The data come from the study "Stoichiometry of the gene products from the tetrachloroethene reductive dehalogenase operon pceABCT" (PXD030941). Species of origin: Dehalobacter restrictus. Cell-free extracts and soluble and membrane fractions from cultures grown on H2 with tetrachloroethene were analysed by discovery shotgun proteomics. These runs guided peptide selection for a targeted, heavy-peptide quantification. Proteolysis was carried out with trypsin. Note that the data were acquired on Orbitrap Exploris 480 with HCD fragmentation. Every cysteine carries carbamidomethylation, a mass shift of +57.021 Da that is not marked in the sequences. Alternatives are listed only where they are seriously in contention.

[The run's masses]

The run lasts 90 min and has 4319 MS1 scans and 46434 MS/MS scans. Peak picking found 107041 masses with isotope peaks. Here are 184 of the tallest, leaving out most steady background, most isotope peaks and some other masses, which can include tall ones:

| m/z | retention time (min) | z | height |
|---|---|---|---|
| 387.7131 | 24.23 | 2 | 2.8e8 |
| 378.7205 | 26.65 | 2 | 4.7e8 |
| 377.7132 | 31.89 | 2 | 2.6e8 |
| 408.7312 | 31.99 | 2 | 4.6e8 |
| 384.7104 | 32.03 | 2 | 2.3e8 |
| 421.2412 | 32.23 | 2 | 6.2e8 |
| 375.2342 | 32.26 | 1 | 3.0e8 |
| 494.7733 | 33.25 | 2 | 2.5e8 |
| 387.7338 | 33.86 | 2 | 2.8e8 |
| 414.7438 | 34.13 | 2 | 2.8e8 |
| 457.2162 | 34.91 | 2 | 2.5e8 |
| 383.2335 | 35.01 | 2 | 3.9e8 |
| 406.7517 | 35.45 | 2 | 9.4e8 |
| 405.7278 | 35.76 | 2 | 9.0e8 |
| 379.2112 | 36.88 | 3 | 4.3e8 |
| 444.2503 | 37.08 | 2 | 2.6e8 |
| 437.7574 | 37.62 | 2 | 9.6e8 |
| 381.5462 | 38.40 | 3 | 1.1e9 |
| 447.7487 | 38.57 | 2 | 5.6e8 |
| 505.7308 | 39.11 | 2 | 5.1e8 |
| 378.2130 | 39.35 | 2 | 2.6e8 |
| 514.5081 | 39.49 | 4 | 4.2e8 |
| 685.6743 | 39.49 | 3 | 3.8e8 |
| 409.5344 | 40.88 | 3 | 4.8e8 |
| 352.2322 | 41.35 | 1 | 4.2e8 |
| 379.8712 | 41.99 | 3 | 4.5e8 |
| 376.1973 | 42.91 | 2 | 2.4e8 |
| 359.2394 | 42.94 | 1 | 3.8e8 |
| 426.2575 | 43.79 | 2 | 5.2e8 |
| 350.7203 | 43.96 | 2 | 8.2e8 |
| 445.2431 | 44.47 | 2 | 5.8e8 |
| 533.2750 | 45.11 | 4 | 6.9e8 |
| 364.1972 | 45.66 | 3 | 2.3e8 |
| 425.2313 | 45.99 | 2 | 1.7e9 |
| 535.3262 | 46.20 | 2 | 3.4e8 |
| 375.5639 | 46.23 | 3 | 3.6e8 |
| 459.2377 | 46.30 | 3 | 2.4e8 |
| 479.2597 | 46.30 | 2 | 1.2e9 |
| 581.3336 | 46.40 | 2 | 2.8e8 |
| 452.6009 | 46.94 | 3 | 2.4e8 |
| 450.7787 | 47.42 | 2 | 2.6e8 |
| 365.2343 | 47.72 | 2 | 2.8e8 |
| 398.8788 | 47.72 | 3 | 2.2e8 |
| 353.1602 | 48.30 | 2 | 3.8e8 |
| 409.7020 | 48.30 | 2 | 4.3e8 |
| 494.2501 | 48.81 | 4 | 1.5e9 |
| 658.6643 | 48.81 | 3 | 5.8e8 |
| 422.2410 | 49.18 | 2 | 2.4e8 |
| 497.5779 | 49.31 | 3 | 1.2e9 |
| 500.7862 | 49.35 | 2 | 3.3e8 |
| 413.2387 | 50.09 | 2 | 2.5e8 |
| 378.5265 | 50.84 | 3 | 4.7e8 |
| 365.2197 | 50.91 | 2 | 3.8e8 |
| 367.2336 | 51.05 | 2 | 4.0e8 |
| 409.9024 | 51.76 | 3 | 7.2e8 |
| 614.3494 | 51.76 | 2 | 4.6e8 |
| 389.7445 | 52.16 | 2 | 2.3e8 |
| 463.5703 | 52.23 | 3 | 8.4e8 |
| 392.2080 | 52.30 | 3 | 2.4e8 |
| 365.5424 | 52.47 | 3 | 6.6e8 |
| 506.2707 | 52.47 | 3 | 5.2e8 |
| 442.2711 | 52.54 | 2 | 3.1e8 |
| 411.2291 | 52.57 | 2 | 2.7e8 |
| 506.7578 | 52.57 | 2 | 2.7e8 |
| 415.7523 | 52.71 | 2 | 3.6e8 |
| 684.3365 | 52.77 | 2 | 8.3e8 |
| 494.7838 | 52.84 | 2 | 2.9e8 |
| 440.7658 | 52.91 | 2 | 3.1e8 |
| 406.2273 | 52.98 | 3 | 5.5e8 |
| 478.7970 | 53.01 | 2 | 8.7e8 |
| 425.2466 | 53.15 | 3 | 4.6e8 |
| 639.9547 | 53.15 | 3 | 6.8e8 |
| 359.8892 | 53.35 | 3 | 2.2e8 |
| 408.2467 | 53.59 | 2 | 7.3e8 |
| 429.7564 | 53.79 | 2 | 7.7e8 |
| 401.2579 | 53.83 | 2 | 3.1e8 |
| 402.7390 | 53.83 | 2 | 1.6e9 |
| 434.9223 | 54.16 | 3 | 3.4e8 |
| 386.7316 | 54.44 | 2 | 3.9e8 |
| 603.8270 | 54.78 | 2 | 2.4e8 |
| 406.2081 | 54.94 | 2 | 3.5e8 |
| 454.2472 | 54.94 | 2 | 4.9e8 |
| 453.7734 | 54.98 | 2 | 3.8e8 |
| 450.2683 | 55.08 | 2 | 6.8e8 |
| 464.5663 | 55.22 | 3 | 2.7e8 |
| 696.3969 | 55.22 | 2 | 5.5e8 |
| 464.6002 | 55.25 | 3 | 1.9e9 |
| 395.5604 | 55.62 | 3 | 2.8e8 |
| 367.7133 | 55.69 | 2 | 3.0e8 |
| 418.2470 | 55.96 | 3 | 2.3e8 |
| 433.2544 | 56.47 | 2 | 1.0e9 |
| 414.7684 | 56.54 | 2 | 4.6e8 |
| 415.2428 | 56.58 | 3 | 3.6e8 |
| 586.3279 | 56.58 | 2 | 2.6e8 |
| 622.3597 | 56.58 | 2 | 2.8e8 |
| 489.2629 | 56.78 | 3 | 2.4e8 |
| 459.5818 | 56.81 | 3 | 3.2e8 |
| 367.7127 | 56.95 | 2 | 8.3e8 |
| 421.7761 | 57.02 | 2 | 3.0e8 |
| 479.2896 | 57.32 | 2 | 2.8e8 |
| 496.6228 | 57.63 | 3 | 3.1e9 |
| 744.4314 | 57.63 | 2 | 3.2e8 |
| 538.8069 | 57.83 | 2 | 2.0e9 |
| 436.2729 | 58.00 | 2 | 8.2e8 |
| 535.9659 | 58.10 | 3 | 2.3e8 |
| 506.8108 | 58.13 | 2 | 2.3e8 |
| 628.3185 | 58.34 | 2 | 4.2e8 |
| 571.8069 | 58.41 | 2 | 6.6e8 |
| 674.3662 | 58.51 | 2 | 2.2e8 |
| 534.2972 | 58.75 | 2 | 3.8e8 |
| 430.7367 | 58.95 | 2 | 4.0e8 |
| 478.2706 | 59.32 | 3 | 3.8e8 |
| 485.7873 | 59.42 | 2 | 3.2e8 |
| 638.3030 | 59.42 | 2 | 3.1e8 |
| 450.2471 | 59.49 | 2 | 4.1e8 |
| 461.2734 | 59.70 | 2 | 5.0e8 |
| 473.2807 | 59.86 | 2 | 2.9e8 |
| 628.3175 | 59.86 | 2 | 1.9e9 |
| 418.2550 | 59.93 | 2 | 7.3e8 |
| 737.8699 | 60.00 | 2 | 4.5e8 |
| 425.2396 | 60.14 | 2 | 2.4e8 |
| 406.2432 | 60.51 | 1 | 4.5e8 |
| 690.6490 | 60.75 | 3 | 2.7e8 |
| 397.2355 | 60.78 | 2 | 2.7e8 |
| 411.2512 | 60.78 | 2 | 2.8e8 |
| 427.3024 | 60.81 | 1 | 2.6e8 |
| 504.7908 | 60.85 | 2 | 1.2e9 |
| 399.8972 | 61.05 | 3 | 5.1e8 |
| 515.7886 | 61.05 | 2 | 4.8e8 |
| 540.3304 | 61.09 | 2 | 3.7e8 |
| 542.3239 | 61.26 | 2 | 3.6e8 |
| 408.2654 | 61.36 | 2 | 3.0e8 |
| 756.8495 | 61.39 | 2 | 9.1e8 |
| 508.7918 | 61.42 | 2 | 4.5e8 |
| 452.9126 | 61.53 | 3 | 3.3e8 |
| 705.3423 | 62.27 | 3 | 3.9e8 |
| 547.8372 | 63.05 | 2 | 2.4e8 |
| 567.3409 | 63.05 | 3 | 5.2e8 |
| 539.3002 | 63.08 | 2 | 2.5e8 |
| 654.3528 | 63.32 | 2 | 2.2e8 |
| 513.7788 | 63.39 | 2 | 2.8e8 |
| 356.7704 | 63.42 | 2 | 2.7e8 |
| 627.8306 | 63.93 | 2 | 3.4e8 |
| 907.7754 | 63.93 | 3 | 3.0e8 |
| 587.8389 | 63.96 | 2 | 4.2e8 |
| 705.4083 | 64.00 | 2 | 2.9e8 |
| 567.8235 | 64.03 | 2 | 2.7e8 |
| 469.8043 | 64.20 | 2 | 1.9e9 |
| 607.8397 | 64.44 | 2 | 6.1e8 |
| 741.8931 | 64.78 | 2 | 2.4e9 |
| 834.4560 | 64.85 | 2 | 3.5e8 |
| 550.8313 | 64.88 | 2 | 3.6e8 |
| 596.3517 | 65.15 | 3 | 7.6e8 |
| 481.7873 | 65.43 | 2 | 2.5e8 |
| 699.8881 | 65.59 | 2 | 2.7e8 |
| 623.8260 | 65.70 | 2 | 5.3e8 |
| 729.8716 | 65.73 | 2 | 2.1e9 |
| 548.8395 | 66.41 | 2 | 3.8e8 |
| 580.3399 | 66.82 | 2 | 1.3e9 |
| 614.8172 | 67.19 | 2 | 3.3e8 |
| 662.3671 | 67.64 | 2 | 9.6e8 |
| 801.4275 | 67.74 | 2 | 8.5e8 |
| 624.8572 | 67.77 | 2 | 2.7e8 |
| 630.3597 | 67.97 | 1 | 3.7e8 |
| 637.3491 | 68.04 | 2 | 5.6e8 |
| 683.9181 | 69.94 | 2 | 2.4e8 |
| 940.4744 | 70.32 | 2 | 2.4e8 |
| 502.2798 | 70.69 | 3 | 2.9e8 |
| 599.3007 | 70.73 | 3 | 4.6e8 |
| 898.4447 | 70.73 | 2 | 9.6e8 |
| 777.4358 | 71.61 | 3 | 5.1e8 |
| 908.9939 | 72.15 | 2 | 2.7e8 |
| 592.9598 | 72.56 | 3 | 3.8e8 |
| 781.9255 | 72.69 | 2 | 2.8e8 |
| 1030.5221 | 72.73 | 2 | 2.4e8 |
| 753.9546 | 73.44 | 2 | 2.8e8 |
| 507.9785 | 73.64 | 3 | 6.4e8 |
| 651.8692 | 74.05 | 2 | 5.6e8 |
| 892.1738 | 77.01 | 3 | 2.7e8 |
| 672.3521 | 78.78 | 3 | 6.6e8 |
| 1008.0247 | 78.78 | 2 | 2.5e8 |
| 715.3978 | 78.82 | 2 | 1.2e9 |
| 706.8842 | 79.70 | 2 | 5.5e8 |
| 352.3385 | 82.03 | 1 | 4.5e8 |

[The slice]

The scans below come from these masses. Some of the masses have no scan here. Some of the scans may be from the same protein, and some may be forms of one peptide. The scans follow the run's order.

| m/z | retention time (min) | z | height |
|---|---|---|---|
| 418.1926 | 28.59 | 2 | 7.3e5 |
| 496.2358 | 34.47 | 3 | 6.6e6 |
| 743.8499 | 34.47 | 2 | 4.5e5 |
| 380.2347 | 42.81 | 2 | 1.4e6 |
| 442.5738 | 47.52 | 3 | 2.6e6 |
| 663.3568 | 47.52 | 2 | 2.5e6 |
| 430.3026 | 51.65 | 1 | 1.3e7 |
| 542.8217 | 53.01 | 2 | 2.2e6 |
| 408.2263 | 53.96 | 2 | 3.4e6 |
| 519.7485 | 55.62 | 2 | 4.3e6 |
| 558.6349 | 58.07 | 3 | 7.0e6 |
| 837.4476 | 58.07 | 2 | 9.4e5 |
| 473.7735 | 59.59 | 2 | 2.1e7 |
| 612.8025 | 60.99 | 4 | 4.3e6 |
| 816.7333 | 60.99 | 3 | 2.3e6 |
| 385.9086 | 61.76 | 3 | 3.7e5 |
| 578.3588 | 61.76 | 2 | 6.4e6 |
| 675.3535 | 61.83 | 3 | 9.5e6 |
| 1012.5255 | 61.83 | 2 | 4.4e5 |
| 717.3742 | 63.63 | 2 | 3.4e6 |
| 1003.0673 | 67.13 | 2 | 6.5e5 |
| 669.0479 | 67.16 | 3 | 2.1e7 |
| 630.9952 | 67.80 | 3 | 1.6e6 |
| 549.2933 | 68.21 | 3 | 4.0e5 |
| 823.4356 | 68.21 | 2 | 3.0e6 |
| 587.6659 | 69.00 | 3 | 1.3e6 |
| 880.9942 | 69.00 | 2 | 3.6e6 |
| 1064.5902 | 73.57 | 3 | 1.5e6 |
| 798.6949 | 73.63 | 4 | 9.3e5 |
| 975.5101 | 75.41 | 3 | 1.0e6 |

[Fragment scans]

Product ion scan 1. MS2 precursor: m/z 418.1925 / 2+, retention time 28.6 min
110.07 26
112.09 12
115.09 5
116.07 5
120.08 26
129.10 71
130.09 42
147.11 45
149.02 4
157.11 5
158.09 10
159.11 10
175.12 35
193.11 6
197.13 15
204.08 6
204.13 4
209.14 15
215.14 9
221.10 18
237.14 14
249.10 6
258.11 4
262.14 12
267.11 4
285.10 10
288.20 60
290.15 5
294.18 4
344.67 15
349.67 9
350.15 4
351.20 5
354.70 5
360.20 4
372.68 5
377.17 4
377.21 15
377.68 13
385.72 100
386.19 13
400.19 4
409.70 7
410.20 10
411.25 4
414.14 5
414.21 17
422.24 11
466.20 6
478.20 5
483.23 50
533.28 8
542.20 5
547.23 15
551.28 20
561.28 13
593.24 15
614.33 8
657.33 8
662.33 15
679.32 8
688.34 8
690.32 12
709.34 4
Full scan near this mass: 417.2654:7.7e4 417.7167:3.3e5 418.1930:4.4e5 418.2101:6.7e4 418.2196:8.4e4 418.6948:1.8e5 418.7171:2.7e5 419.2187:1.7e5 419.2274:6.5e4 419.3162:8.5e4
Best match: M(+15.99)HEAGFK
Est. probability: 99%
Source protein: Shikimate dehydrogenase (NADP(+)) (aroE, A0A857DGC5)
Assignments:
- 129.10: y1-18
- 147.11: y1
- 130.09: y1-17
- 110.07: imm. H
- 120.08: imm. F
- 551.28: y5
- 221.10: b2-64
- 344.67: y6^2+
- 386.19: prec-64^2+
- 422.24: y4
- 285.10: b2
- 688.34: y6
- 414.14: b3
- 542.20: b5
- 478.20: b5-64
- 351.20: y3
- 294.18: y2
- 350.15: b3-64
- 258.11: internal EAG

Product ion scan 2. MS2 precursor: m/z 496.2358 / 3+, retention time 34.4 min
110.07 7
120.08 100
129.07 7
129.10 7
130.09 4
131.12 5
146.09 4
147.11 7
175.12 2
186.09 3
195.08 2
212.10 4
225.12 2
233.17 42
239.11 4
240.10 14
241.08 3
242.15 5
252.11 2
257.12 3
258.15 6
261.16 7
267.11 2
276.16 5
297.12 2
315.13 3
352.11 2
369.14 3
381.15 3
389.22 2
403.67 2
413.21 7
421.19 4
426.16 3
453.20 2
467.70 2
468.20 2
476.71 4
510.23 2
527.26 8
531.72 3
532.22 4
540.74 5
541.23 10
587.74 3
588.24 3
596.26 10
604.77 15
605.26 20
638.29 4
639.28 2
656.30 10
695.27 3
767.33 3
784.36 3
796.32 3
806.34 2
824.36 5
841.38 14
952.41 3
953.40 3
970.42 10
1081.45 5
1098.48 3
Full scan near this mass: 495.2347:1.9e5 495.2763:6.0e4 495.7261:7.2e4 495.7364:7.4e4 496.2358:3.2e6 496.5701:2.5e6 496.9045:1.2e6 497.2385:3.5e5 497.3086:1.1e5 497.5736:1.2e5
Best match: FLQQEGQENHEK
Est. probability: 99%
Source protein: endopeptidase La (lonC, A0A857DKA6)
Assignments:
- 120.08: imm. F
- 233.17: a2
- 605.26: y10-17^2+
- 604.77: y10-18^2+
- 841.38: y7
- 656.30: y5
- 970.42: y8
- 541.23: y9-17^2+
- 527.26: y4
- 110.07: imm. H
- 261.16: b2
- 413.21: y3
- 129.10: y1-18
- 147.11: y1
- 258.15: y2-18
- 276.16: y2
- 824.36: y7-17
- 242.15: internal LQ
- 1081.45: y9-17
- 540.74: y9-18^2+
- 476.71: y8-18^2+
- 421.19: y7^2+
- 638.29: y5-18
- 239.11: internal HE-28
- 130.09: y1-17
- 767.33: y6-17
- 953.40: y8-17
- 1098.48: y9
- 257.12: internal QQ
- 952.41: y8-18
- 381.15: internal ENH
- 784.36: y6
- 315.13: internal QEG
- 186.09: internal GQ
- 389.22: b3
- 297.12: internal QEG-18
- 267.11: internal HE
- 510.23: y4-17
- 252.11: internal NH

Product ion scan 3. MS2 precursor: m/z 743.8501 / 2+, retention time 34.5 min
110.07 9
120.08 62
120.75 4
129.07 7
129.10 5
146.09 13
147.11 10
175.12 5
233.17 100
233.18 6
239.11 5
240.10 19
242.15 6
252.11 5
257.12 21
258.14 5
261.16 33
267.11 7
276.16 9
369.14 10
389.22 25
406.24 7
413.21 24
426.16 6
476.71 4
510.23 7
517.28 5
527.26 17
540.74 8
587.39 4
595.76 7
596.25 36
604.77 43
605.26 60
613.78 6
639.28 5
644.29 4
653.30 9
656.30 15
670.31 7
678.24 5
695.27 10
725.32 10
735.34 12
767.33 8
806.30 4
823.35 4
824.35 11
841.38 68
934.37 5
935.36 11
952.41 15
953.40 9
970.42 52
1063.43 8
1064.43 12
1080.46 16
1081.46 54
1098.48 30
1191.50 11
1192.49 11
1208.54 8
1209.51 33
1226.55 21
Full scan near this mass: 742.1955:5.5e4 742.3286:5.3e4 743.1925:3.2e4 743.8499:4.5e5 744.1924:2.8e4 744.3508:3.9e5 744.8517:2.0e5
Same neutral mass as scan 2, in a different charge state and at about the same time. Shared peaks include that scan's y1, y2, y3, y4, y5, y7, y8 and y9.
Best match: FLQQEGQENHEK
Est. probability: 99%
Source protein: endopeptidase La (lonC, A0A857DKA6)
Assignments:
- 233.17: a2
- 841.38: y7
- 120.08: imm. F
- 605.26: y10-17^2+
- 1081.46: y9-17
- 970.42: y8
- 604.77: y10-18^2+
- 261.16: b2
- 1209.51: y10-17
- 1098.48: y9
- 389.22: b3
- 413.21: y3
- 257.12: internal QQ
- 527.26: y4
- 1080.46: y9-18
- 952.41: y8-18
- 656.30: y5
- 735.34: prec-17^2+
- 824.35: y7-17
- 147.11: y1
- 276.16: y2
- 110.07: imm. H
- 953.40: y8-17
- 767.33: y6-17
- 540.74: y9-18^2+
- 1208.54: y10-18
- 510.23: y4-17
- 267.11: internal HE
- 670.31: y11^2+
- 242.15: internal LQ
- 613.78: y10^2+
- 252.11: internal NH
- 639.28: y5-17
- 517.28: b4
- 258.14: y2-18
- 239.11: internal HE-28
- 129.10: y1-18
- 476.71: y8-18^2+

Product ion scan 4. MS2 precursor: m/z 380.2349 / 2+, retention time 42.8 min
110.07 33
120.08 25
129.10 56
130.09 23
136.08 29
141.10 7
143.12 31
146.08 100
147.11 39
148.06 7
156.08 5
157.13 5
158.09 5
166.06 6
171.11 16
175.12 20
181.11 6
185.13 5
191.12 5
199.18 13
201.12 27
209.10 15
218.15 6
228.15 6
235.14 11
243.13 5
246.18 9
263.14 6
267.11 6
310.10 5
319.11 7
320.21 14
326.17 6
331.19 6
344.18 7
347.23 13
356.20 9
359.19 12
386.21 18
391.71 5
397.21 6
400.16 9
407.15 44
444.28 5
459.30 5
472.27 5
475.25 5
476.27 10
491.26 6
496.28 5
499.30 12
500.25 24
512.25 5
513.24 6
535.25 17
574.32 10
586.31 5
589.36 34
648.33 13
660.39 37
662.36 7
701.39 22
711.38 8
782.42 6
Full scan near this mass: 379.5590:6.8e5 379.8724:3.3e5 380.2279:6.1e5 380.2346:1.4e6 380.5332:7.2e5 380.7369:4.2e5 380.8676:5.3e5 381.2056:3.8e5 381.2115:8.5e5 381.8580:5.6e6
Best match: VALETVK
Est. probability: 98%
Source protein: endopeptidase La (lonC, A0A857DKA6)
Assignments:
- 129.10: y1-18
- 147.11: y1
- 660.39: y6
- 589.36: y5
- 143.12: a2
- 130.09: y1-17
- 171.11: b2
- 347.23: y3
- 476.27: y4
- 246.18: y2
- 344.18: internal LET
- 326.17: internal LET-18
- 496.28: b5-18

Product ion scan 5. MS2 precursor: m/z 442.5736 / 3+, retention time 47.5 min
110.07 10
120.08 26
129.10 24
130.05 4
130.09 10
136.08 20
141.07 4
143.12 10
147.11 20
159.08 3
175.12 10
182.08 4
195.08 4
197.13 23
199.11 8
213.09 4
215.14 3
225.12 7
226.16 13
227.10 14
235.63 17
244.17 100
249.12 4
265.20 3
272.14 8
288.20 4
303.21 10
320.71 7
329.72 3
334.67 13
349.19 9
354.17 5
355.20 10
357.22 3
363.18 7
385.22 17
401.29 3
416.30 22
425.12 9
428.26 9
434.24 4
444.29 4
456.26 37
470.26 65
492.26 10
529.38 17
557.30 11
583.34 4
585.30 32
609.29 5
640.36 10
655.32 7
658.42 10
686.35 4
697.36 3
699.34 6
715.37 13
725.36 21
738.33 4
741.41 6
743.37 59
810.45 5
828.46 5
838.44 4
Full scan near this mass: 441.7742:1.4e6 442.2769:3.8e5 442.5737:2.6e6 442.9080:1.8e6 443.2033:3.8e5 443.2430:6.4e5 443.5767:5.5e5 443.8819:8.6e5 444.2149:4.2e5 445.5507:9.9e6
Best match: RDLAETGIPEPK
Est. probability: 99%
Source protein: endopeptidase La (lonC, A0A857DKA6)
Assignments:
- 244.17: y2
- 470.26: y4
- 743.37: b7
- 456.26: b4
- 585.30: b5
- 129.10: y1-18
- 725.36: b7-18
- 147.11: y1
- 385.22: b3
- 235.63: y4^2+
- 227.10: internal PE
- 715.37: a7
- 226.16: y2-18
- 334.67: b6-18^2+
- 557.30: a5
- 640.36: y6
- 355.20: y3-18
- 130.09: y1-17
- 428.26: a4
- 272.14: b2
- 199.11: internal PE-28
- 363.18: b7-18^2+
- 741.41: y7
- 838.44: b8-18
- 686.35: b6
- 141.07: internal TG-18
- 583.34: y5
- 357.22: a3
- 159.08: internal TG

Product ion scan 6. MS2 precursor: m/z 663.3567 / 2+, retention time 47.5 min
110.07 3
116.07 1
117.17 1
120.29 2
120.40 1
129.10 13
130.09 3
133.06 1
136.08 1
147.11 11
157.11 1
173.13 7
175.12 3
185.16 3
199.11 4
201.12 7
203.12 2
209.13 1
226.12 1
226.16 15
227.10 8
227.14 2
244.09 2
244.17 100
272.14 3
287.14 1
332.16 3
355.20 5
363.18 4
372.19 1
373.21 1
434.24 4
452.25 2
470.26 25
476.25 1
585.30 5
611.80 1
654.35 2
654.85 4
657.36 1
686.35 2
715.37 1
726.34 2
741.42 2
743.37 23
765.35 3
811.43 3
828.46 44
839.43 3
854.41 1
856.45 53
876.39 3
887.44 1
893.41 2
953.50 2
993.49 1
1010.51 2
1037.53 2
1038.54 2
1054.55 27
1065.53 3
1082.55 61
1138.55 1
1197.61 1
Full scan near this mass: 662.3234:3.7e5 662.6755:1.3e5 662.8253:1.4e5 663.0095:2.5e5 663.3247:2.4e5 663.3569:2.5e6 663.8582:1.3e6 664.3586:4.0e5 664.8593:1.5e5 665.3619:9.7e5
Same neutral mass as scan 5, at another charge and at about the same time. Shared peaks include scan 5's b2, b5, b6, b7, y1, y2, y4 and y7.
Best match: RDLAETGIPEPK
Est. probability: 99%
Source protein: endopeptidase La (lonC, A0A857DKA6)
Assignments:
- 244.17: y2
- 1082.55: b10
- 856.45: b8
- 828.46: a8
- 1054.55: a10
- 470.26: y4
- 743.37: b7
- 226.16: y2-18
- 129.10: y1-18
- 147.11: y1
- 227.10: internal PE
- 585.30: b5
- 355.20: y3-18
- 199.11: internal PE-28
- 363.18: b7-18^2+
- 654.85: prec-17^2+
- 1065.53: b10-17
- 839.43: b8-17
- 130.09: y1-17
- 272.14: b2
- 953.50: b9
- 452.25: y4-18
- 654.35: prec-18^2+
- 741.42: y7
- 726.34: b7-17
- 227.14: y2-17
- 686.35: b6
- 373.21: y3
- 372.19: b7^2+
- 715.37: a7

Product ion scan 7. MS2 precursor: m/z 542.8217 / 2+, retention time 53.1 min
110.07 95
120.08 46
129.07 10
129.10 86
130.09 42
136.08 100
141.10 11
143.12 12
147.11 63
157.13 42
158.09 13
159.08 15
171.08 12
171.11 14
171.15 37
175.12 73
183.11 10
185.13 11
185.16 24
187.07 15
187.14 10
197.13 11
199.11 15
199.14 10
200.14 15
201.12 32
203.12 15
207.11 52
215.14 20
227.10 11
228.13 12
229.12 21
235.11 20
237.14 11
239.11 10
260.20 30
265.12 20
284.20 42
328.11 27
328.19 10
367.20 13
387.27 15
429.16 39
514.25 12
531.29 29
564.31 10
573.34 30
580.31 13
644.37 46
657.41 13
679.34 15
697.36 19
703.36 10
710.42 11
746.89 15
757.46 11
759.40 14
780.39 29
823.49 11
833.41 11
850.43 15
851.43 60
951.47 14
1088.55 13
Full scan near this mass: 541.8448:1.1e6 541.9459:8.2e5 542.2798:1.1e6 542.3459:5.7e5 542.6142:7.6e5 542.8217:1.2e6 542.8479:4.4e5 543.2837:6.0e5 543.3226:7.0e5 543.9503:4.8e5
Best match: EVVILGAGGAAK
Est. probability: 85%
Close rivals: other, probability 15%
Source protein: Shikimate dehydrogenase (NADP(+)) (aroE, A0A857DGC5)
Assignments:
- 129.10: y1-18
- 147.11: y1
- 644.37: y8
- 130.09: y1-17
- 201.12: a2
- 531.29: y7
- 229.12: b2
- 200.14: y2-18
- 757.46: y9
- 328.19: b3

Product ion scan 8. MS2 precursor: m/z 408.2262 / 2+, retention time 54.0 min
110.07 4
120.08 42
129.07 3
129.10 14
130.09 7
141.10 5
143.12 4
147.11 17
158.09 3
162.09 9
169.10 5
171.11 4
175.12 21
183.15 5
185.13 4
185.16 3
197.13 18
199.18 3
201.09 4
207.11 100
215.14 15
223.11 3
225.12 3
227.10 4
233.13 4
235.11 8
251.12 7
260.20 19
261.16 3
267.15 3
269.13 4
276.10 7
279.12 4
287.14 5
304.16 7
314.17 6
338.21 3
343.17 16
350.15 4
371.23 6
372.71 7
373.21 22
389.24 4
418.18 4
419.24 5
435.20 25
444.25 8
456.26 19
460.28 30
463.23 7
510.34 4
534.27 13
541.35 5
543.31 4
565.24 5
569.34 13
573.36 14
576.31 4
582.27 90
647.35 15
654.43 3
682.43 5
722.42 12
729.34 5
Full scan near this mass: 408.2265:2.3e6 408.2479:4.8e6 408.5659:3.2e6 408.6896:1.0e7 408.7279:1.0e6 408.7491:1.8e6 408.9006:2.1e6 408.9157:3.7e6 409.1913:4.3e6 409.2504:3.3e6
Best match: APLDIMR
Est. probability: 90%
Source protein: Shikimate dehydrogenase (NADP(+)) (aroE, A0A857DGC5)
Assignments:
- 175.12: y1
- 647.35: y5
- 534.27: y4
- 372.71: y6^2+
- 141.10: a2
- 419.24: y3
- 169.10: b2
- 158.09: y1-17
Probably mixed in: RADILLVAPEK, charge 3, m/z 408.92; its peaks: y1 147.11, b3 343.17, y3 373.21, y4 444.25, b4 456.26, y5 543.31, b5 569.34, b6 682.43

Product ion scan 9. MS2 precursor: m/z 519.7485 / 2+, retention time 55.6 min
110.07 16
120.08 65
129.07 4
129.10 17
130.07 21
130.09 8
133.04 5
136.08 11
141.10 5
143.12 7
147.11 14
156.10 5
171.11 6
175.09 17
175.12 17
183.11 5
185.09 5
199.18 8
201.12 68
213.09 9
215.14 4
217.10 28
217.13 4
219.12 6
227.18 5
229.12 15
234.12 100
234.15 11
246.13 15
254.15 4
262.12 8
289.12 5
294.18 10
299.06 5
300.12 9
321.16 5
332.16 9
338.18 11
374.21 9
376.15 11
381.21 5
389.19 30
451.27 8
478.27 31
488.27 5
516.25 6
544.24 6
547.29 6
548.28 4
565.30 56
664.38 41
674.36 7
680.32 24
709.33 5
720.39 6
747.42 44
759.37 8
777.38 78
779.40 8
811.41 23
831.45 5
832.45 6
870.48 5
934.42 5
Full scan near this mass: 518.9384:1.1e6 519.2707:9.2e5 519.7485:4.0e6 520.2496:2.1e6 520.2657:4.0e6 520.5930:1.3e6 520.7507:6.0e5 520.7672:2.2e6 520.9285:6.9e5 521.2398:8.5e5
Best match: NFPDSPFSK
Est. probability: 99%
Source protein: endopeptidase La (lonC, A0A857DKA6)
Assignments:
- 234.12: a2
- 777.38: y7
- 120.08: imm. F
- 565.30: y5
- 478.27: y4
- 389.19: y7^2+
- 680.32: y6
- 129.10: y1-18
- 147.11: y1
- 234.15: y2
- 332.16: internal SPF
- 213.09: internal PD
- 300.12: internal PDS
- 130.09: y1-17
- 759.37: y7-18
- 262.12: b2
- 547.29: y5-18
- 544.24: internal PDSPF
- 381.21: y3
- 185.09: internal SP
Probably mixed in: DIM(+15.99)VNIYR, charge 2, m/z 520.27; its peaks: y1 175.12, b2 229.12, y2 338.18, b3 376.15, y3 451.27, y5 664.38, y6 811.41

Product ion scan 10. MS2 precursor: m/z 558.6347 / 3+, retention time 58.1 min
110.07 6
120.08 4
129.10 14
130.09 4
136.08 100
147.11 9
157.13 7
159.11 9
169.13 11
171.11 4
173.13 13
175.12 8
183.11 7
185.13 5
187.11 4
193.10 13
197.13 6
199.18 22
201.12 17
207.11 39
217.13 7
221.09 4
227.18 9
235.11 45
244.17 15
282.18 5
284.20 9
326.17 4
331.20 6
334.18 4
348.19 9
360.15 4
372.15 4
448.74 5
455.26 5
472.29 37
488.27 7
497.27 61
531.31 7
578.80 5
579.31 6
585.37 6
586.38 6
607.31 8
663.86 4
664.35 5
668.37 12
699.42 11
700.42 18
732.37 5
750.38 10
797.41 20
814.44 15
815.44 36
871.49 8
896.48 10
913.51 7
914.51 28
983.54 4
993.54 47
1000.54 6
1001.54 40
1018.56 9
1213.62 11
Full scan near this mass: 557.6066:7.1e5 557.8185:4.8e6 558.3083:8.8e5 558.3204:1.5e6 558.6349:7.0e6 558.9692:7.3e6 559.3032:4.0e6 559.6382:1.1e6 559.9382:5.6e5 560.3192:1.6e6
Best match: YAIIGYPVEHSLSPK
Est. probability: 99%
Source protein: Shikimate dehydrogenase (NADP(+)) (aroE, A0A857DGC5)
Assignments:
- 136.08: imm. Y
- 497.27: y9^2+
- 993.54: y9
- 235.11: b2
- 207.11: a2
- 199.18: internal II-28
- 797.41: y7
- 244.17: y2
- 129.10: y1-18
- 193.10: internal GY-28
- 668.37: y6
- 169.13: internal PV-28
- 1213.62: y11
- 896.48: y8
- 147.11: y1
- 348.19: b3
- 284.20: internal IIG
- 227.18: internal II
- 607.31: y11^2+
- 488.27: y9-18^2+
- 157.13: internal AI-28
- 531.31: y5
- 331.20: y3
- 197.13: internal PV
- 579.31: y10^2+ 13C
- 110.07: imm. H
- 664.35: y12^2+ 13C
- 578.80: y10^2+
- 185.13: internal AI
- 448.74: y8^2+
- 663.86: y12^2+
- 130.09: y1-17
- 326.17: internal PVE
- 221.09: internal GY
- 171.11: internal IG
- 334.18: internal IGY
Probably mixed in: ISVDNLPSIR, charge 2, m/z 557.32; its peaks: y1 175.12, b2 201.12, y4 472.29, y5 585.37, y6 699.42, y7 814.44, y8 913.51, y9 1000.54

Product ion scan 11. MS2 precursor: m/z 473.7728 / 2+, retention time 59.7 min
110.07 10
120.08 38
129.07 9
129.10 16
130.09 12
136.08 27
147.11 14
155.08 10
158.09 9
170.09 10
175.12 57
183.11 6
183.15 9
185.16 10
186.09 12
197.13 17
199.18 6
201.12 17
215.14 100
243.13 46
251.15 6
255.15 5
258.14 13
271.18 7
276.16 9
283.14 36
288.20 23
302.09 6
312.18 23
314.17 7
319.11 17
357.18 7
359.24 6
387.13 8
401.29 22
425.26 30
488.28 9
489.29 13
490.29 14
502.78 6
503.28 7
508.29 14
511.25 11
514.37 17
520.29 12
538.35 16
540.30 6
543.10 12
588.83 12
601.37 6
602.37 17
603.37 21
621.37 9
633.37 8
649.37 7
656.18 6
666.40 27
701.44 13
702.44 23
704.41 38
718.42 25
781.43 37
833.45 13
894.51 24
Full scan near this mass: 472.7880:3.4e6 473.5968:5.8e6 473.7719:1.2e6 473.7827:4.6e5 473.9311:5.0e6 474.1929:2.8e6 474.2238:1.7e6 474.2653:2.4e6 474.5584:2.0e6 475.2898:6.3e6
Best match: LEALTLMR
Est. probability: 85%
Close rivals: other, probability 15%
Source protein: endopeptidase La (lonC, A0A857DKA6)
Assignments:
- 215.14: a2
- 175.12: y1
- 243.13: b2
- 704.41: y6
- 833.45: y7
- 520.29: y4
- 158.09: y1-17
- 633.37: y5
- 314.17: b3

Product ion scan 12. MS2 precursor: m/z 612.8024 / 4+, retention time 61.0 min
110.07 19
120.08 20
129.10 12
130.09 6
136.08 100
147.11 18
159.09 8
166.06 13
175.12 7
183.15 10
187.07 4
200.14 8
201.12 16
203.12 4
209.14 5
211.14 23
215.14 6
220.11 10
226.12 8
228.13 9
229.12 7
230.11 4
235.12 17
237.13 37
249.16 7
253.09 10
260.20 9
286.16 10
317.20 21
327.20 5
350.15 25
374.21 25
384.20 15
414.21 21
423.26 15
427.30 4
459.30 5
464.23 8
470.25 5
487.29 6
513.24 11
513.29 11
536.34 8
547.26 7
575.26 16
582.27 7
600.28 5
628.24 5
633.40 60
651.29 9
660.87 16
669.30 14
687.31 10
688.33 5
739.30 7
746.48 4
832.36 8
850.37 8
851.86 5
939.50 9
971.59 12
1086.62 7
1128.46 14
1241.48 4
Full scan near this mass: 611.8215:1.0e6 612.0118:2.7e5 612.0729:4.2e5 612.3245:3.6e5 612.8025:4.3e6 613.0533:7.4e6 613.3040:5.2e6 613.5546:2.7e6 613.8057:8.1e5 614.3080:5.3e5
Best match: VHFESSYYDPHDPQIPLYIK
Est. probability: 99%
Source protein: endopeptidase La (lonC, A0A857DKA6)
Assignments:
- 136.08: imm. Y
- 633.40: y5
- 237.13: b2
- 374.21: internal PLY
- 350.15: internal DPH
- 211.14: internal IP
- 317.20: y5^2+
- 120.08: imm. F
- 110.07: imm. H
- 147.11: y1
- 235.12: internal PH
- 660.87: y11^2+
- 575.26: internal PHDPQ
- 384.20: b3
- 423.26: y3
- 669.30: b6-18
- 1128.46: b9
- 129.10: y1-18
- 971.59: y8
- 513.24: b4
- 687.31: b6
- 183.15: internal IP-28
- 253.09: internal HD
- 260.20: y2
- 832.36: b7-18
- 226.12: internal PQ
- 536.34: y4
- 850.37: b7
- 739.30: b12^2+
- 1086.62: y9
- 582.27: b5-18
- 487.29: internal IPLY
- 130.09: y1-17
- 851.86: b14^2+
- 209.14: a2
- 600.28: b5
- 746.48: y6

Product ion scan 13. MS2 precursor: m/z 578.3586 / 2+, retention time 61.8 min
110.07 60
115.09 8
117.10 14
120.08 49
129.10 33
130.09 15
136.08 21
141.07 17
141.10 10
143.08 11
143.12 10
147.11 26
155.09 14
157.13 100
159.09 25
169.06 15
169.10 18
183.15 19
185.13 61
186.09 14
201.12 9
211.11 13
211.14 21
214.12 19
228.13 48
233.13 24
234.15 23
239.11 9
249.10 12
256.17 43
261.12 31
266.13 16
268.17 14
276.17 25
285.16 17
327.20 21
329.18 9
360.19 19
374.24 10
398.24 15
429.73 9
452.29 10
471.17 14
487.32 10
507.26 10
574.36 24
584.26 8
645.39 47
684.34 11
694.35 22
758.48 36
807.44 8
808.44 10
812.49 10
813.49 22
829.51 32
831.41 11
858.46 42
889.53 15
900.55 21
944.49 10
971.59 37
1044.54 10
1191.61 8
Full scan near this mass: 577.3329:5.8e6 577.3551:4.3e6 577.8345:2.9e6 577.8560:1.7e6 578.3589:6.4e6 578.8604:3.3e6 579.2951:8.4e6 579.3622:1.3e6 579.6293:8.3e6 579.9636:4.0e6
Best match: AIAAALASLQVK
Est. probability: 99%
Source protein: Shikimate dehydrogenase (NADP(+)) (aroE, A0A857DGC5)
Assignments:
- 157.13: a2
- 185.13: b2
- 645.39: y6
- 256.17: b3
- 971.59: y10
- 758.48: y7
- 129.10: y1-18
- 829.51: y8
- 147.11: y1
- 574.36: y5
- 900.55: y9
- 327.20: b4
- 214.12: internal AAA
- 398.24: b5
- 130.09: y1-17
- 374.24: y3
- 812.49: y8-17
- 487.32: y4
- 329.18: internal SLQ

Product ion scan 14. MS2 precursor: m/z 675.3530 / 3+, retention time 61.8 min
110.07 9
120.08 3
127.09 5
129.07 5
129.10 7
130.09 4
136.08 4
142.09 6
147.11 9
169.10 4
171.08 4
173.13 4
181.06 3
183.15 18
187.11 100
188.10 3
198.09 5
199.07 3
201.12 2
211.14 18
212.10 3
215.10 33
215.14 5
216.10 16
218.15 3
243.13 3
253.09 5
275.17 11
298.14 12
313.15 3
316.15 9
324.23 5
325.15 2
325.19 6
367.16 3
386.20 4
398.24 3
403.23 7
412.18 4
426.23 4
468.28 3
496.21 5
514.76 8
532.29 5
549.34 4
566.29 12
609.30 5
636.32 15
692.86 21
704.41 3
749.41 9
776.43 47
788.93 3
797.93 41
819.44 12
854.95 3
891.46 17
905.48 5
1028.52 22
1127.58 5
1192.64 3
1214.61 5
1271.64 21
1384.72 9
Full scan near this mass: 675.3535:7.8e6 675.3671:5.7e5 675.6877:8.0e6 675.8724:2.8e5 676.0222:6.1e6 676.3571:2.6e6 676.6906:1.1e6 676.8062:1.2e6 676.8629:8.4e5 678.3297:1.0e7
Best match: DVTNPLLGSVHDPIYQGAK
Est. probability: 99%
Source protein: endopeptidase La (lonC, A0A857DKA6)
Assignments:
- 187.11: a2
- 776.43: y7
- 797.93: y15^2+
- 215.10: b2
- 1028.52: y9
- 1271.64: y12
- 692.86: y13^2+
- 183.15: internal PL-28
- 211.14: internal PL
- 891.46: y8
- 216.10: internal TN
- 636.32: y12^2+
- 298.14: b3-18
- 566.29: y5
- 275.17: y3
- 316.15: b3
- 749.41: y14^2+
- 147.11: y1
- 110.07: imm. H
- 1384.72: y13
- 514.76: y9^2+
- 129.10: y1-18
- 403.23: y4
- 325.19: internal NPL
- 198.09: internal TN-18
- 1127.58: y10
- 324.23: internal PLL
- 1214.61: y11
- 253.09: internal HD
- 129.07: internal GA
- 905.48: y17^2+
- 426.23: internal TNPL
- 136.08: imm. Y
- 130.09: y1-17
- 386.20: y4-17
- 412.18: b4-18
- 212.10: internal NP
- 218.15: y2
- 313.15: internal TNP
- 854.95: y16^2+
- 188.10: internal TN-28
- 468.28: internal PLLGS
- 788.93: y15-18^2+
- 201.12: y2-17

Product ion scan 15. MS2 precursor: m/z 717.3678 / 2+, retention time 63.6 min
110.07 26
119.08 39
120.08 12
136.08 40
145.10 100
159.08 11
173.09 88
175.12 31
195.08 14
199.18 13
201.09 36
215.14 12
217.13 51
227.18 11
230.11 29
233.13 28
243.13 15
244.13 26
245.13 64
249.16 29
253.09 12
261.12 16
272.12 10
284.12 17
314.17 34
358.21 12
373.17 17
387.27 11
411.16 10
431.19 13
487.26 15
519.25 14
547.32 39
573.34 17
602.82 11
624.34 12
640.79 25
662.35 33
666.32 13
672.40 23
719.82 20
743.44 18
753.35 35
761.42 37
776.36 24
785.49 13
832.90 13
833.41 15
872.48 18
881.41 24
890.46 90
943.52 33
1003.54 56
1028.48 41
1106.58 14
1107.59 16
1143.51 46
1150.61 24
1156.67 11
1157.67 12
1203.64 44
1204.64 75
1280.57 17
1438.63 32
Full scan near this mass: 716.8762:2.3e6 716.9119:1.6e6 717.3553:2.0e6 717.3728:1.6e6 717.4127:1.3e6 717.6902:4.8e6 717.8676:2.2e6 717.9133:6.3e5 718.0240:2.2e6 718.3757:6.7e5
Best match: DAPFIEVDGTTLR
Est. probability: 99%
Source protein: endopeptidase La (lonC, A0A857DKA6)
Assignments:
- 890.46: y8
- 1003.54: y9
- 547.32: y5
- 761.42: y7
- 662.35: y6
- 175.12: y1
- 1150.61: y10
- 284.12: b3
- 487.26: internal PFIE
- 431.19: b4
- 120.08: imm. F
- 624.34: y11^2+
- 358.21: internal PFI
- 159.08: a2
- 272.12: internal VDG
Probably mixed in: TAAELLIGTHDFQSFTNER, charge 3, m/z 717.36; its peaks: b2 173.09, b3 244.13, b4 373.17, y4 519.25, y5 666.32, y6 753.35, y7 881.41, y8 1028.48, y9 1143.51, y10 1280.57, y12 1438.63

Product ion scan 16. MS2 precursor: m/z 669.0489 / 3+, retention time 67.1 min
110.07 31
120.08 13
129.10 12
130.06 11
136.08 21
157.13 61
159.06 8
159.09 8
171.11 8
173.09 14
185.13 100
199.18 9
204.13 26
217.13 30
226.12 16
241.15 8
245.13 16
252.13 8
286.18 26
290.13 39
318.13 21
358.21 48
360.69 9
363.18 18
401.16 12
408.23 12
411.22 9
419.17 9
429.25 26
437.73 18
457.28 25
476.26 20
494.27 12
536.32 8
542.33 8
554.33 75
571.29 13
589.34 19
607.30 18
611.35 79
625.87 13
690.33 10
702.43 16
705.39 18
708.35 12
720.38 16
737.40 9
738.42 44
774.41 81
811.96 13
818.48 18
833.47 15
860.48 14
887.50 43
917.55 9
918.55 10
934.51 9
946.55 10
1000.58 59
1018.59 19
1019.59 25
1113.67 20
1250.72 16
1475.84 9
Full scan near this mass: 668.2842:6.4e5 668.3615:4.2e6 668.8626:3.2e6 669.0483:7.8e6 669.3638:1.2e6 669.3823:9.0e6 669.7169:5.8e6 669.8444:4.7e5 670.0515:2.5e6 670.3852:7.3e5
Best match: LATPFPQHILIYGPPGVGK
Est. probability: 99%
Source protein: endopeptidase La (lonC, A0A857DKA6)
Assignments:
- 185.13: b2
- 774.41: y8
- 611.35: y7
- 554.33: y6
- 157.13: a2
- 1000.58: y10
- 738.42: y14^2+
- 887.50: y9
- 110.07: imm. H
- 217.13: internal PF-28
- 286.18: b3
- 204.13: y2
- 457.28: y5
- 136.08: imm. Y
- 476.26: internal PQHI
- 1113.67: y11
- 589.34: internal PQHIL
- 363.18: internal PQH
- 437.73: b8-18^2+
- 607.30: internal PFPQH
- 1250.72: y12
- 720.38: internal PFPQHI
- 245.13: internal PF
- 226.12: internal PQ
- 702.43: internal PQHILI
- 860.48: y16^2+
- 173.09: internal AT
- 120.08: imm. F
- 811.96: y15^2+
- 625.87: y12^2+
- 408.23: internal PPGVG
- 494.27: b9-18^2+
- 129.10: y1-18
- 737.40: b7-18
- 1475.84: y14
- 252.13: internal GPP
Probably mixed in: MWTVIYIAPNK, charge 2, m/z 668.36; its peaks: b2 318.13, y3 358.21, b3 419.17, y4 429.25, y5 542.33, y6 705.39, y7 818.48, y8 917.55, y9 1018.59

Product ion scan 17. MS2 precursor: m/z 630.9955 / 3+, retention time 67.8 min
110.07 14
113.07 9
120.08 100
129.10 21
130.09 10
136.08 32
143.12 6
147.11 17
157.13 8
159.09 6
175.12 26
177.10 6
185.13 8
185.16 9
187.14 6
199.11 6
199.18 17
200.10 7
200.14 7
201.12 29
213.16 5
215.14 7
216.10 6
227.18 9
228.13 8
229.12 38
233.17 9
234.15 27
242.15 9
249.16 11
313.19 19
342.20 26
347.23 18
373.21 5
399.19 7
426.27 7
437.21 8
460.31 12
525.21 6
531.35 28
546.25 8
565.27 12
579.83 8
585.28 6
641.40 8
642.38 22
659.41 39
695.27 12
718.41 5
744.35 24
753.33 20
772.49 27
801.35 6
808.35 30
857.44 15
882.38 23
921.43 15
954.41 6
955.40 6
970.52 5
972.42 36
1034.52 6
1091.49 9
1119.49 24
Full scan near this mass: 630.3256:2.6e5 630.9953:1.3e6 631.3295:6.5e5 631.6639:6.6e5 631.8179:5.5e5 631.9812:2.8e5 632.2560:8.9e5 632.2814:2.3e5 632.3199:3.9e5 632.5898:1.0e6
Best match: LYGHNTDGGGFIQALLSK
Est. probability: 99%
Source protein: Shikimate dehydrogenase (NADP(+)) (aroE, A0A857DGC5)
Assignments:
- 120.08: imm. F
- 659.41: y6
- 972.42: b10
- 136.08: imm. Y
- 201.12: internal LS
- 531.35: y5
- 772.49: y7
- 234.15: y2
- 1119.49: b11
- 642.38: y6-17
- 129.10: y1-18
- 313.19: internal IQA
- 347.23: y3
- 199.18: internal LL-28
- 147.11: y1
- 110.07: imm. H
- 460.31: y4
- 249.16: a2
- 130.09: y1-17
- 1091.49: a11
- 242.15: internal IQ
- 227.18: internal LL
- 157.13: internal AL-28
- 641.40: y6-18
- 185.13: internal AL
- 426.27: internal IQAL
- 200.10: internal QA
- 955.40: b10-17
- 216.10: internal NT
- 801.35: b7
- 585.28: b5
- 954.41: b10-18

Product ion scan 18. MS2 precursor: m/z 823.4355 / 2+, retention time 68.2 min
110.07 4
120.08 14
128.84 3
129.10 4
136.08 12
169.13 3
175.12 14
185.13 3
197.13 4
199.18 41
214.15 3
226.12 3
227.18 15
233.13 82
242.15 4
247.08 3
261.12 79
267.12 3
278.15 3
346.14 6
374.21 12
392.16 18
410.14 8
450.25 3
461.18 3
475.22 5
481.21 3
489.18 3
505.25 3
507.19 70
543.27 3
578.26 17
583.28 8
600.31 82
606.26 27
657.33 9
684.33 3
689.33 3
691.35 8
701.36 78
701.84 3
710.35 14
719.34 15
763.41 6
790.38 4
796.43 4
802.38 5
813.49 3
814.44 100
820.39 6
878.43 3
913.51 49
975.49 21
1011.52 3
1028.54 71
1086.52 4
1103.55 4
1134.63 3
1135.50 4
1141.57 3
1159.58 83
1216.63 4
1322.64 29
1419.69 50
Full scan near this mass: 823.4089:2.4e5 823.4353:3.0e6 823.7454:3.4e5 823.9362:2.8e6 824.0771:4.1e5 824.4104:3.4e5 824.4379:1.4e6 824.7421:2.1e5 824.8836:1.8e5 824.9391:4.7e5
Best match: IIPYMDVLTPEAQR
Est. probability: 99%
Source protein: Shikimate dehydrogenase (NADP(+)) (aroE, A0A857DGC5)
Assignments:
- 814.44: y7
- 1159.58: y10
- 600.31: y5
- 233.13: internal PY-28
- 261.12: internal PY
- 701.36: y6
- 1028.54: y9
- 507.19: internal PYMD
- 1419.69: y12
- 913.51: y8
- 199.18: a2
- 1322.64: y11
- 606.26: internal PYMDV
- 392.16: internal PYM
- 227.18: b2
- 719.34: internal PYMDVL
- 175.12: y1
- 710.35: y12^2+
- 374.21: y3
- 136.08: imm. Y
- 583.28: y5-17
- 410.14: internal YMD
- 346.14: internal MDV
- 796.43: y7-18
- 684.33: y6-17
- 247.08: internal MD
- 1141.57: y10-18
- 701.84: y12-17^2+
- 505.25: internal IPYM

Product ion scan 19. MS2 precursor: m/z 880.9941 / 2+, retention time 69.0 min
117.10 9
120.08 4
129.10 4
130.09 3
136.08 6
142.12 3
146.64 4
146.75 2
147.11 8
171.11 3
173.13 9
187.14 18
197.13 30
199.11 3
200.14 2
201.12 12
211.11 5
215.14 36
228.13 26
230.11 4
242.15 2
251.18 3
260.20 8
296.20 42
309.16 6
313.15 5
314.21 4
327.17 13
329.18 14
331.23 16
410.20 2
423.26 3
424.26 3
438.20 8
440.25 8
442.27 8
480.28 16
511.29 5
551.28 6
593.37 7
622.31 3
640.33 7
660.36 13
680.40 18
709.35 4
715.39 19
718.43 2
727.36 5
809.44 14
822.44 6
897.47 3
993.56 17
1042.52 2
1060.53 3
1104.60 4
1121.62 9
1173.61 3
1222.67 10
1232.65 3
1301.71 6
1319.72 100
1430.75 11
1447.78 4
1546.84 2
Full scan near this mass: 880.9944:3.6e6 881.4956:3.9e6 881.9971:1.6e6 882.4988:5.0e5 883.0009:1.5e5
Best match: ITVQPTQLAESIGYLK
Est. probability: 99%
Source protein: Shikimate dehydrogenase (NADP(+)) (aroE, A0A857DGC5)
Assignments:
- 1319.72: y12
- 296.20: b3-18
- 215.14: b2
- 197.13: b2-18
- 228.13: internal VQ
- 715.39: y13-18^2+
- 680.40: y6
- 187.14: a2
- 993.56: y9
- 480.28: y4
- 329.18: internal TVQ
- 809.44: y7
- 660.36: y12^2+
- 327.17: internal QPT
- 201.12: internal TV
- 1430.75: y13-17
- 1222.67: y11
- 173.13: internal TV-28
- 1121.62: y10
- 260.20: y2
- 442.27: b4
- 147.11: y1
- 440.25: internal PTQL
- 593.37: y5
- 640.33: internal PTQLAE
- 1301.71: y12-18
- 309.16: internal QPT-18
- 136.08: imm. Y
- 511.29: internal PTQLA
- 230.11: internal TQ
- 1447.78: y13
- 129.10: y1-18
- 314.21: b3
- 1104.60: y10-17
- 171.11: internal IG
- 199.11: internal PT
- 424.26: b4-18
- 130.09: y1-17
- 423.26: y3
- 1546.84: y14
- 242.15: internal QL
- 200.14: internal VQ-28

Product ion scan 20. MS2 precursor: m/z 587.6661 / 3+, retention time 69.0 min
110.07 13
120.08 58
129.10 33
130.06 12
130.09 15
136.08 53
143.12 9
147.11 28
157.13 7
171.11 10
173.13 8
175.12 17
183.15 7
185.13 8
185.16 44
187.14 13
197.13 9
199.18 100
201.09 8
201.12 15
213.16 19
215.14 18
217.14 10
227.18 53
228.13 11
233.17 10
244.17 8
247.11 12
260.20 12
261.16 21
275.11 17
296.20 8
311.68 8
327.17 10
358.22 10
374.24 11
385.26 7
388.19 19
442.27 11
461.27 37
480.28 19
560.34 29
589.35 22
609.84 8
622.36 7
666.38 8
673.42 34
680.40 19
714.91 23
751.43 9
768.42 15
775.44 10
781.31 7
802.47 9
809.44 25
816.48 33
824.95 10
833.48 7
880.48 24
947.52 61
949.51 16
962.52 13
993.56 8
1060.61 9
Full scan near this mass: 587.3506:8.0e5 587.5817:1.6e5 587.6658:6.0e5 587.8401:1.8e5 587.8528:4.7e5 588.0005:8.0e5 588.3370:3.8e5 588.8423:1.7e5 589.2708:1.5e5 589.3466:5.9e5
Same neutral mass as scan 19, in a different charge state and at about the same time. Shared peaks include scan 19's b2, b4, y1, y2, y4, y6, y7 and y9.
Best match: ITVQPTQLAESIGYLK
Est. probability: 99%
Source protein: Shikimate dehydrogenase (NADP(+)) (aroE, A0A857DGC5)
Assignments:
- 136.08: imm. Y
- 129.10: y1-18
- 147.11: y1
- 809.44: y7
- 880.48: y8
- 480.28: y4
- 680.40: y6
- 215.14: b2
- 768.42: b7
- 130.09: y1-17
- 187.14: a2
- 260.20: y2
- 442.27: b4
- 327.17: internal QPT
- 197.13: b2-18
- 993.56: y9
- 296.20: b3-18
- 622.36: b6-18

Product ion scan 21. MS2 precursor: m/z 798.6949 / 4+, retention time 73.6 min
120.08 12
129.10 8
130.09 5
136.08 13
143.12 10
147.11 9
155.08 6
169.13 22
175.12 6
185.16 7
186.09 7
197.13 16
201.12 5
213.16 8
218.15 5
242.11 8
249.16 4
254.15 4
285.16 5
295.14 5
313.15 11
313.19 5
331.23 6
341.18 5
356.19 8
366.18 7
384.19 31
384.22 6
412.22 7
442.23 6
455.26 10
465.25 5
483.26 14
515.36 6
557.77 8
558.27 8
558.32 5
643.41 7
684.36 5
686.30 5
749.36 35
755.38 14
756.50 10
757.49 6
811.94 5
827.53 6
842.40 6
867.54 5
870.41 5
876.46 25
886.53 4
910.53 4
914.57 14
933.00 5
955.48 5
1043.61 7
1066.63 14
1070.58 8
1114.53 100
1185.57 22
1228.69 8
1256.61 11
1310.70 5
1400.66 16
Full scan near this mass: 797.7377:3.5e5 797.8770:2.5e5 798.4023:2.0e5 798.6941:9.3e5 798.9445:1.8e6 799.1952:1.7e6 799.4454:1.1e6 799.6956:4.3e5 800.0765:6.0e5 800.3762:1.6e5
Best match: PVSSAIEILRPQTTEEIVGQESALQALLAK
Est. probability: 99%
Source protein: endopeptidase La (lonC, A0A857DKA6)
Assignments:
- 876.46: b16^2+
- 169.13: a2
- 197.13: b2
- 914.57: y9
- 1066.63: b10
- 756.50: y7
- 147.11: y1
- 1228.69: y12
- 129.10: y1-18
- 643.41: y6
- 1043.61: y10
- 442.23: b5
- 384.22: internal ALQA
- 515.36: y5
- 331.23: y3
- 827.53: y8
- 686.30: internal PQTTEE
- 218.15: y2
- 285.16: internal VGQ
- 811.94: b15^2+
- 684.36: b7
- 201.12: y2-17
- 933.00: b17^2+
- 130.09: y1-17
- 313.19: internal ALQ
- 910.53: b9

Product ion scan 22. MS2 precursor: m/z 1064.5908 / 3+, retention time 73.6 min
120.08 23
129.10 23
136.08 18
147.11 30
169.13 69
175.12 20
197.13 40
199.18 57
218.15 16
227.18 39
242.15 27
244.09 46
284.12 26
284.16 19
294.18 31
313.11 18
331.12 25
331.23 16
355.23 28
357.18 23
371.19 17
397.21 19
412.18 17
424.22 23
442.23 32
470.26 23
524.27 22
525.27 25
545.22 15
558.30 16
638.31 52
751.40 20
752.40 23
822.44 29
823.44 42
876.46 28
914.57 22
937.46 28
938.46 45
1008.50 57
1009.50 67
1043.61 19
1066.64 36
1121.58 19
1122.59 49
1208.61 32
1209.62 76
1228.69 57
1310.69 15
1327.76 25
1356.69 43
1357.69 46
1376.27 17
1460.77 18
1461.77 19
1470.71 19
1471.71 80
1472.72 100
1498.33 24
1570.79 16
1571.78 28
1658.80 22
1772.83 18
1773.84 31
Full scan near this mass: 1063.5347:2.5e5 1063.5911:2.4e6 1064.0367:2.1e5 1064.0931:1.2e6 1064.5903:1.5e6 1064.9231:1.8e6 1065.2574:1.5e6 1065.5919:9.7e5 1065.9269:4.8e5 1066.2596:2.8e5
Same neutral mass as scan 21, at another charge and at about the same time. The peaks in common include that scan's b10, b16^2+, y1, y2, y3, y9, y10 and y12.
Best match: PVSSAIEILRPQTTEEIVGQESALQALLAK
Est. probability: 90%
Source protein: endopeptidase La (lonC, A0A857DKA6)
Assignments:
- 1209.62: b23-18^2+
- 169.13: a2
- 1228.69: y12
- 197.13: b2
- 1066.64: b10
- 442.23: b5
- 147.11: y1
- 876.46: b16^2+
- 1327.76: y13
- 1498.33: y28^2+
- 424.22: b5-18
- 129.10: y1-18
- 914.57: y9
- 1043.61: y10
- 284.16: b3
- 371.19: b4
- 218.15: y2
- 331.23: y3

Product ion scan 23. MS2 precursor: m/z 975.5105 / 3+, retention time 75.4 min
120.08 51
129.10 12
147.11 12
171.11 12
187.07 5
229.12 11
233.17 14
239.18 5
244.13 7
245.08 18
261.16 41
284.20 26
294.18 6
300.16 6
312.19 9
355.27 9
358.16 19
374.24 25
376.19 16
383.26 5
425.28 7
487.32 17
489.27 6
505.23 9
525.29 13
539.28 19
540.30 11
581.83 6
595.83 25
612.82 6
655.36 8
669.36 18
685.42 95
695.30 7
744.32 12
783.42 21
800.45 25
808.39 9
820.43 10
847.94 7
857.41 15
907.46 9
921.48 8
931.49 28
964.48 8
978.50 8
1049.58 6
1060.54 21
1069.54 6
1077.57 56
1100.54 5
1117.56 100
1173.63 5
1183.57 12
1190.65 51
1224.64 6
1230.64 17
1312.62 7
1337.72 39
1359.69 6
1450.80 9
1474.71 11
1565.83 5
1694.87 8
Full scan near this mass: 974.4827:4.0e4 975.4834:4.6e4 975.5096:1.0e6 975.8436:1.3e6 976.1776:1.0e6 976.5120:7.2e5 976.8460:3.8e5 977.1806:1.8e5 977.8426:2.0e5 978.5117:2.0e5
Best match: LGLVNDAHTGVLFIDEIGEMDPTLLNK
Est. probability: 99%
Source protein: endopeptidase La (lonC, A0A857DKA6)
Assignments:
- 1117.56: y10
- 685.42: y6
- 1077.57: b11
- 120.08: imm. F
- 1190.65: b12
- 261.16: y2
- 1337.72: b13
- 931.49: y8
- 284.20: b3
- 800.45: y7
- 595.83: b12^2+
- 374.24: y3
- 783.42: b15^2+
- 1060.54: y9
- 358.16: internal IDE
- 539.28: b11^2+
- 245.08: internal DE
- 669.36: b13^2+
- 1230.64: y11
- 487.32: y4
- 376.19: internal FID
- 129.10: y1-18
- 171.11: b2
- 147.11: y1
- 229.12: internal ID
- 1474.71: y13
- 820.43: b8
- 355.27: a4
- 505.23: internal FIDE
- 1450.80: b14
- 312.19: internal PTL
- 978.50: b10
- 1694.87: b16
- 921.48: b9
- 425.28: internal PTLL
- 847.94: b16^2+
- 244.13: y2-17
- 489.27: internal LFID
- 294.18: internal PTL-18
- 1049.58: a11
- 1359.69: y12
- 300.16: internal EIG
- 1173.63: b12-17
- 383.26: b4
- 1565.83: b15
- 187.07: internal DA

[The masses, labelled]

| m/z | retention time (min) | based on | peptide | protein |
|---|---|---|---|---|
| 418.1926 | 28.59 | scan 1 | M(+15.99)HEAGFK | aroE |
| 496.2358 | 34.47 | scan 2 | FLQQEGQENHEK | lonC |
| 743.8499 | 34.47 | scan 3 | FLQQEGQENHEK | lonC |
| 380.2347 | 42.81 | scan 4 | VALETVK | lonC |
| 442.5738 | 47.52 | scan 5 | RDLAETGIPEPK | lonC |
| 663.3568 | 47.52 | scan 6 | RDLAETGIPEPK | lonC |
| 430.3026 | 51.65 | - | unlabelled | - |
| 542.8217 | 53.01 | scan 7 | EVVILGAGGAAK | aroE |
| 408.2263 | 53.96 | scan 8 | APLDIMR | aroE |
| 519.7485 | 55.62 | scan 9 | NFPDSPFSK | lonC |
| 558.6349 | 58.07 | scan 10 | YAIIGYPVEHSLSPK | aroE |
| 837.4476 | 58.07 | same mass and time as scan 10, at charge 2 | YAIIGYPVEHSLSPK | aroE |
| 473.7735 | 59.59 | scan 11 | LEALTLMR | lonC |
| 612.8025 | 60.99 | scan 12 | VHFESSYYDPHDPQIPLYIK | lonC |
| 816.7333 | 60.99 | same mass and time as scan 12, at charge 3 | VHFESSYYDPHDPQIPLYIK | lonC |
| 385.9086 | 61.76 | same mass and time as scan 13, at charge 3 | AIAAALASLQVK | aroE |
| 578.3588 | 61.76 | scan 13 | AIAAALASLQVK | aroE |
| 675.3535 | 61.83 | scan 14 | DVTNPLLGSVHDPIYQGAK | lonC |
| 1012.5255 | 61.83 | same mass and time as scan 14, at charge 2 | DVTNPLLGSVHDPIYQGAK | lonC |
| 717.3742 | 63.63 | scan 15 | DAPFIEVDGTTLR | lonC |
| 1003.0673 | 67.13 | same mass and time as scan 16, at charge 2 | LATPFPQHILIYGPPGVGK | lonC |
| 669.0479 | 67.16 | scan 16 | LATPFPQHILIYGPPGVGK | lonC |
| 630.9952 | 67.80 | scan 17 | LYGHNTDGGGFIQALLSK | aroE |
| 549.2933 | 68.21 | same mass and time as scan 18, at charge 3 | IIPYMDVLTPEAQR | aroE |
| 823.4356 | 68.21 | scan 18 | IIPYMDVLTPEAQR | aroE |
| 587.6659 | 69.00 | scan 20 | ITVQPTQLAESIGYLK | aroE |
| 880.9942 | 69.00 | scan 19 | ITVQPTQLAESIGYLK | aroE |
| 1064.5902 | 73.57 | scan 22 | PVSSAIEILRPQTTEEIVGQESALQALLAK | lonC |
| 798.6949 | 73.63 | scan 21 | PVSSAIEILRPQTTEEIVGQESALQALLAK | lonC |
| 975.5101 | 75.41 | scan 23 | LGLVNDAHTGVLFIDEIGEMDPTLLNK | lonC |

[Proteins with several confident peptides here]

- Scans 1, 7, 8, 10, 13, 17, 18, 19 and 20: 8 peptides of Shikimate dehydrogenase (NADP(+)) (aroE, A0A857DGC5). These scans cover residues 3-24, 35-50, 67-80, 94-111, 119-142 and 256-262 of its 274 residues.
- Scans 2, 3, 4, 5, 6, 9, 11, 12, 14, 15, 16, 21, 22 and 23: 11 peptides of endopeptidase La (lonC, A0A857DKA6). These scans cover residues 8-19, 56-63, 167-215, 221-249, 254-311 and 321-340 of its 638 residues.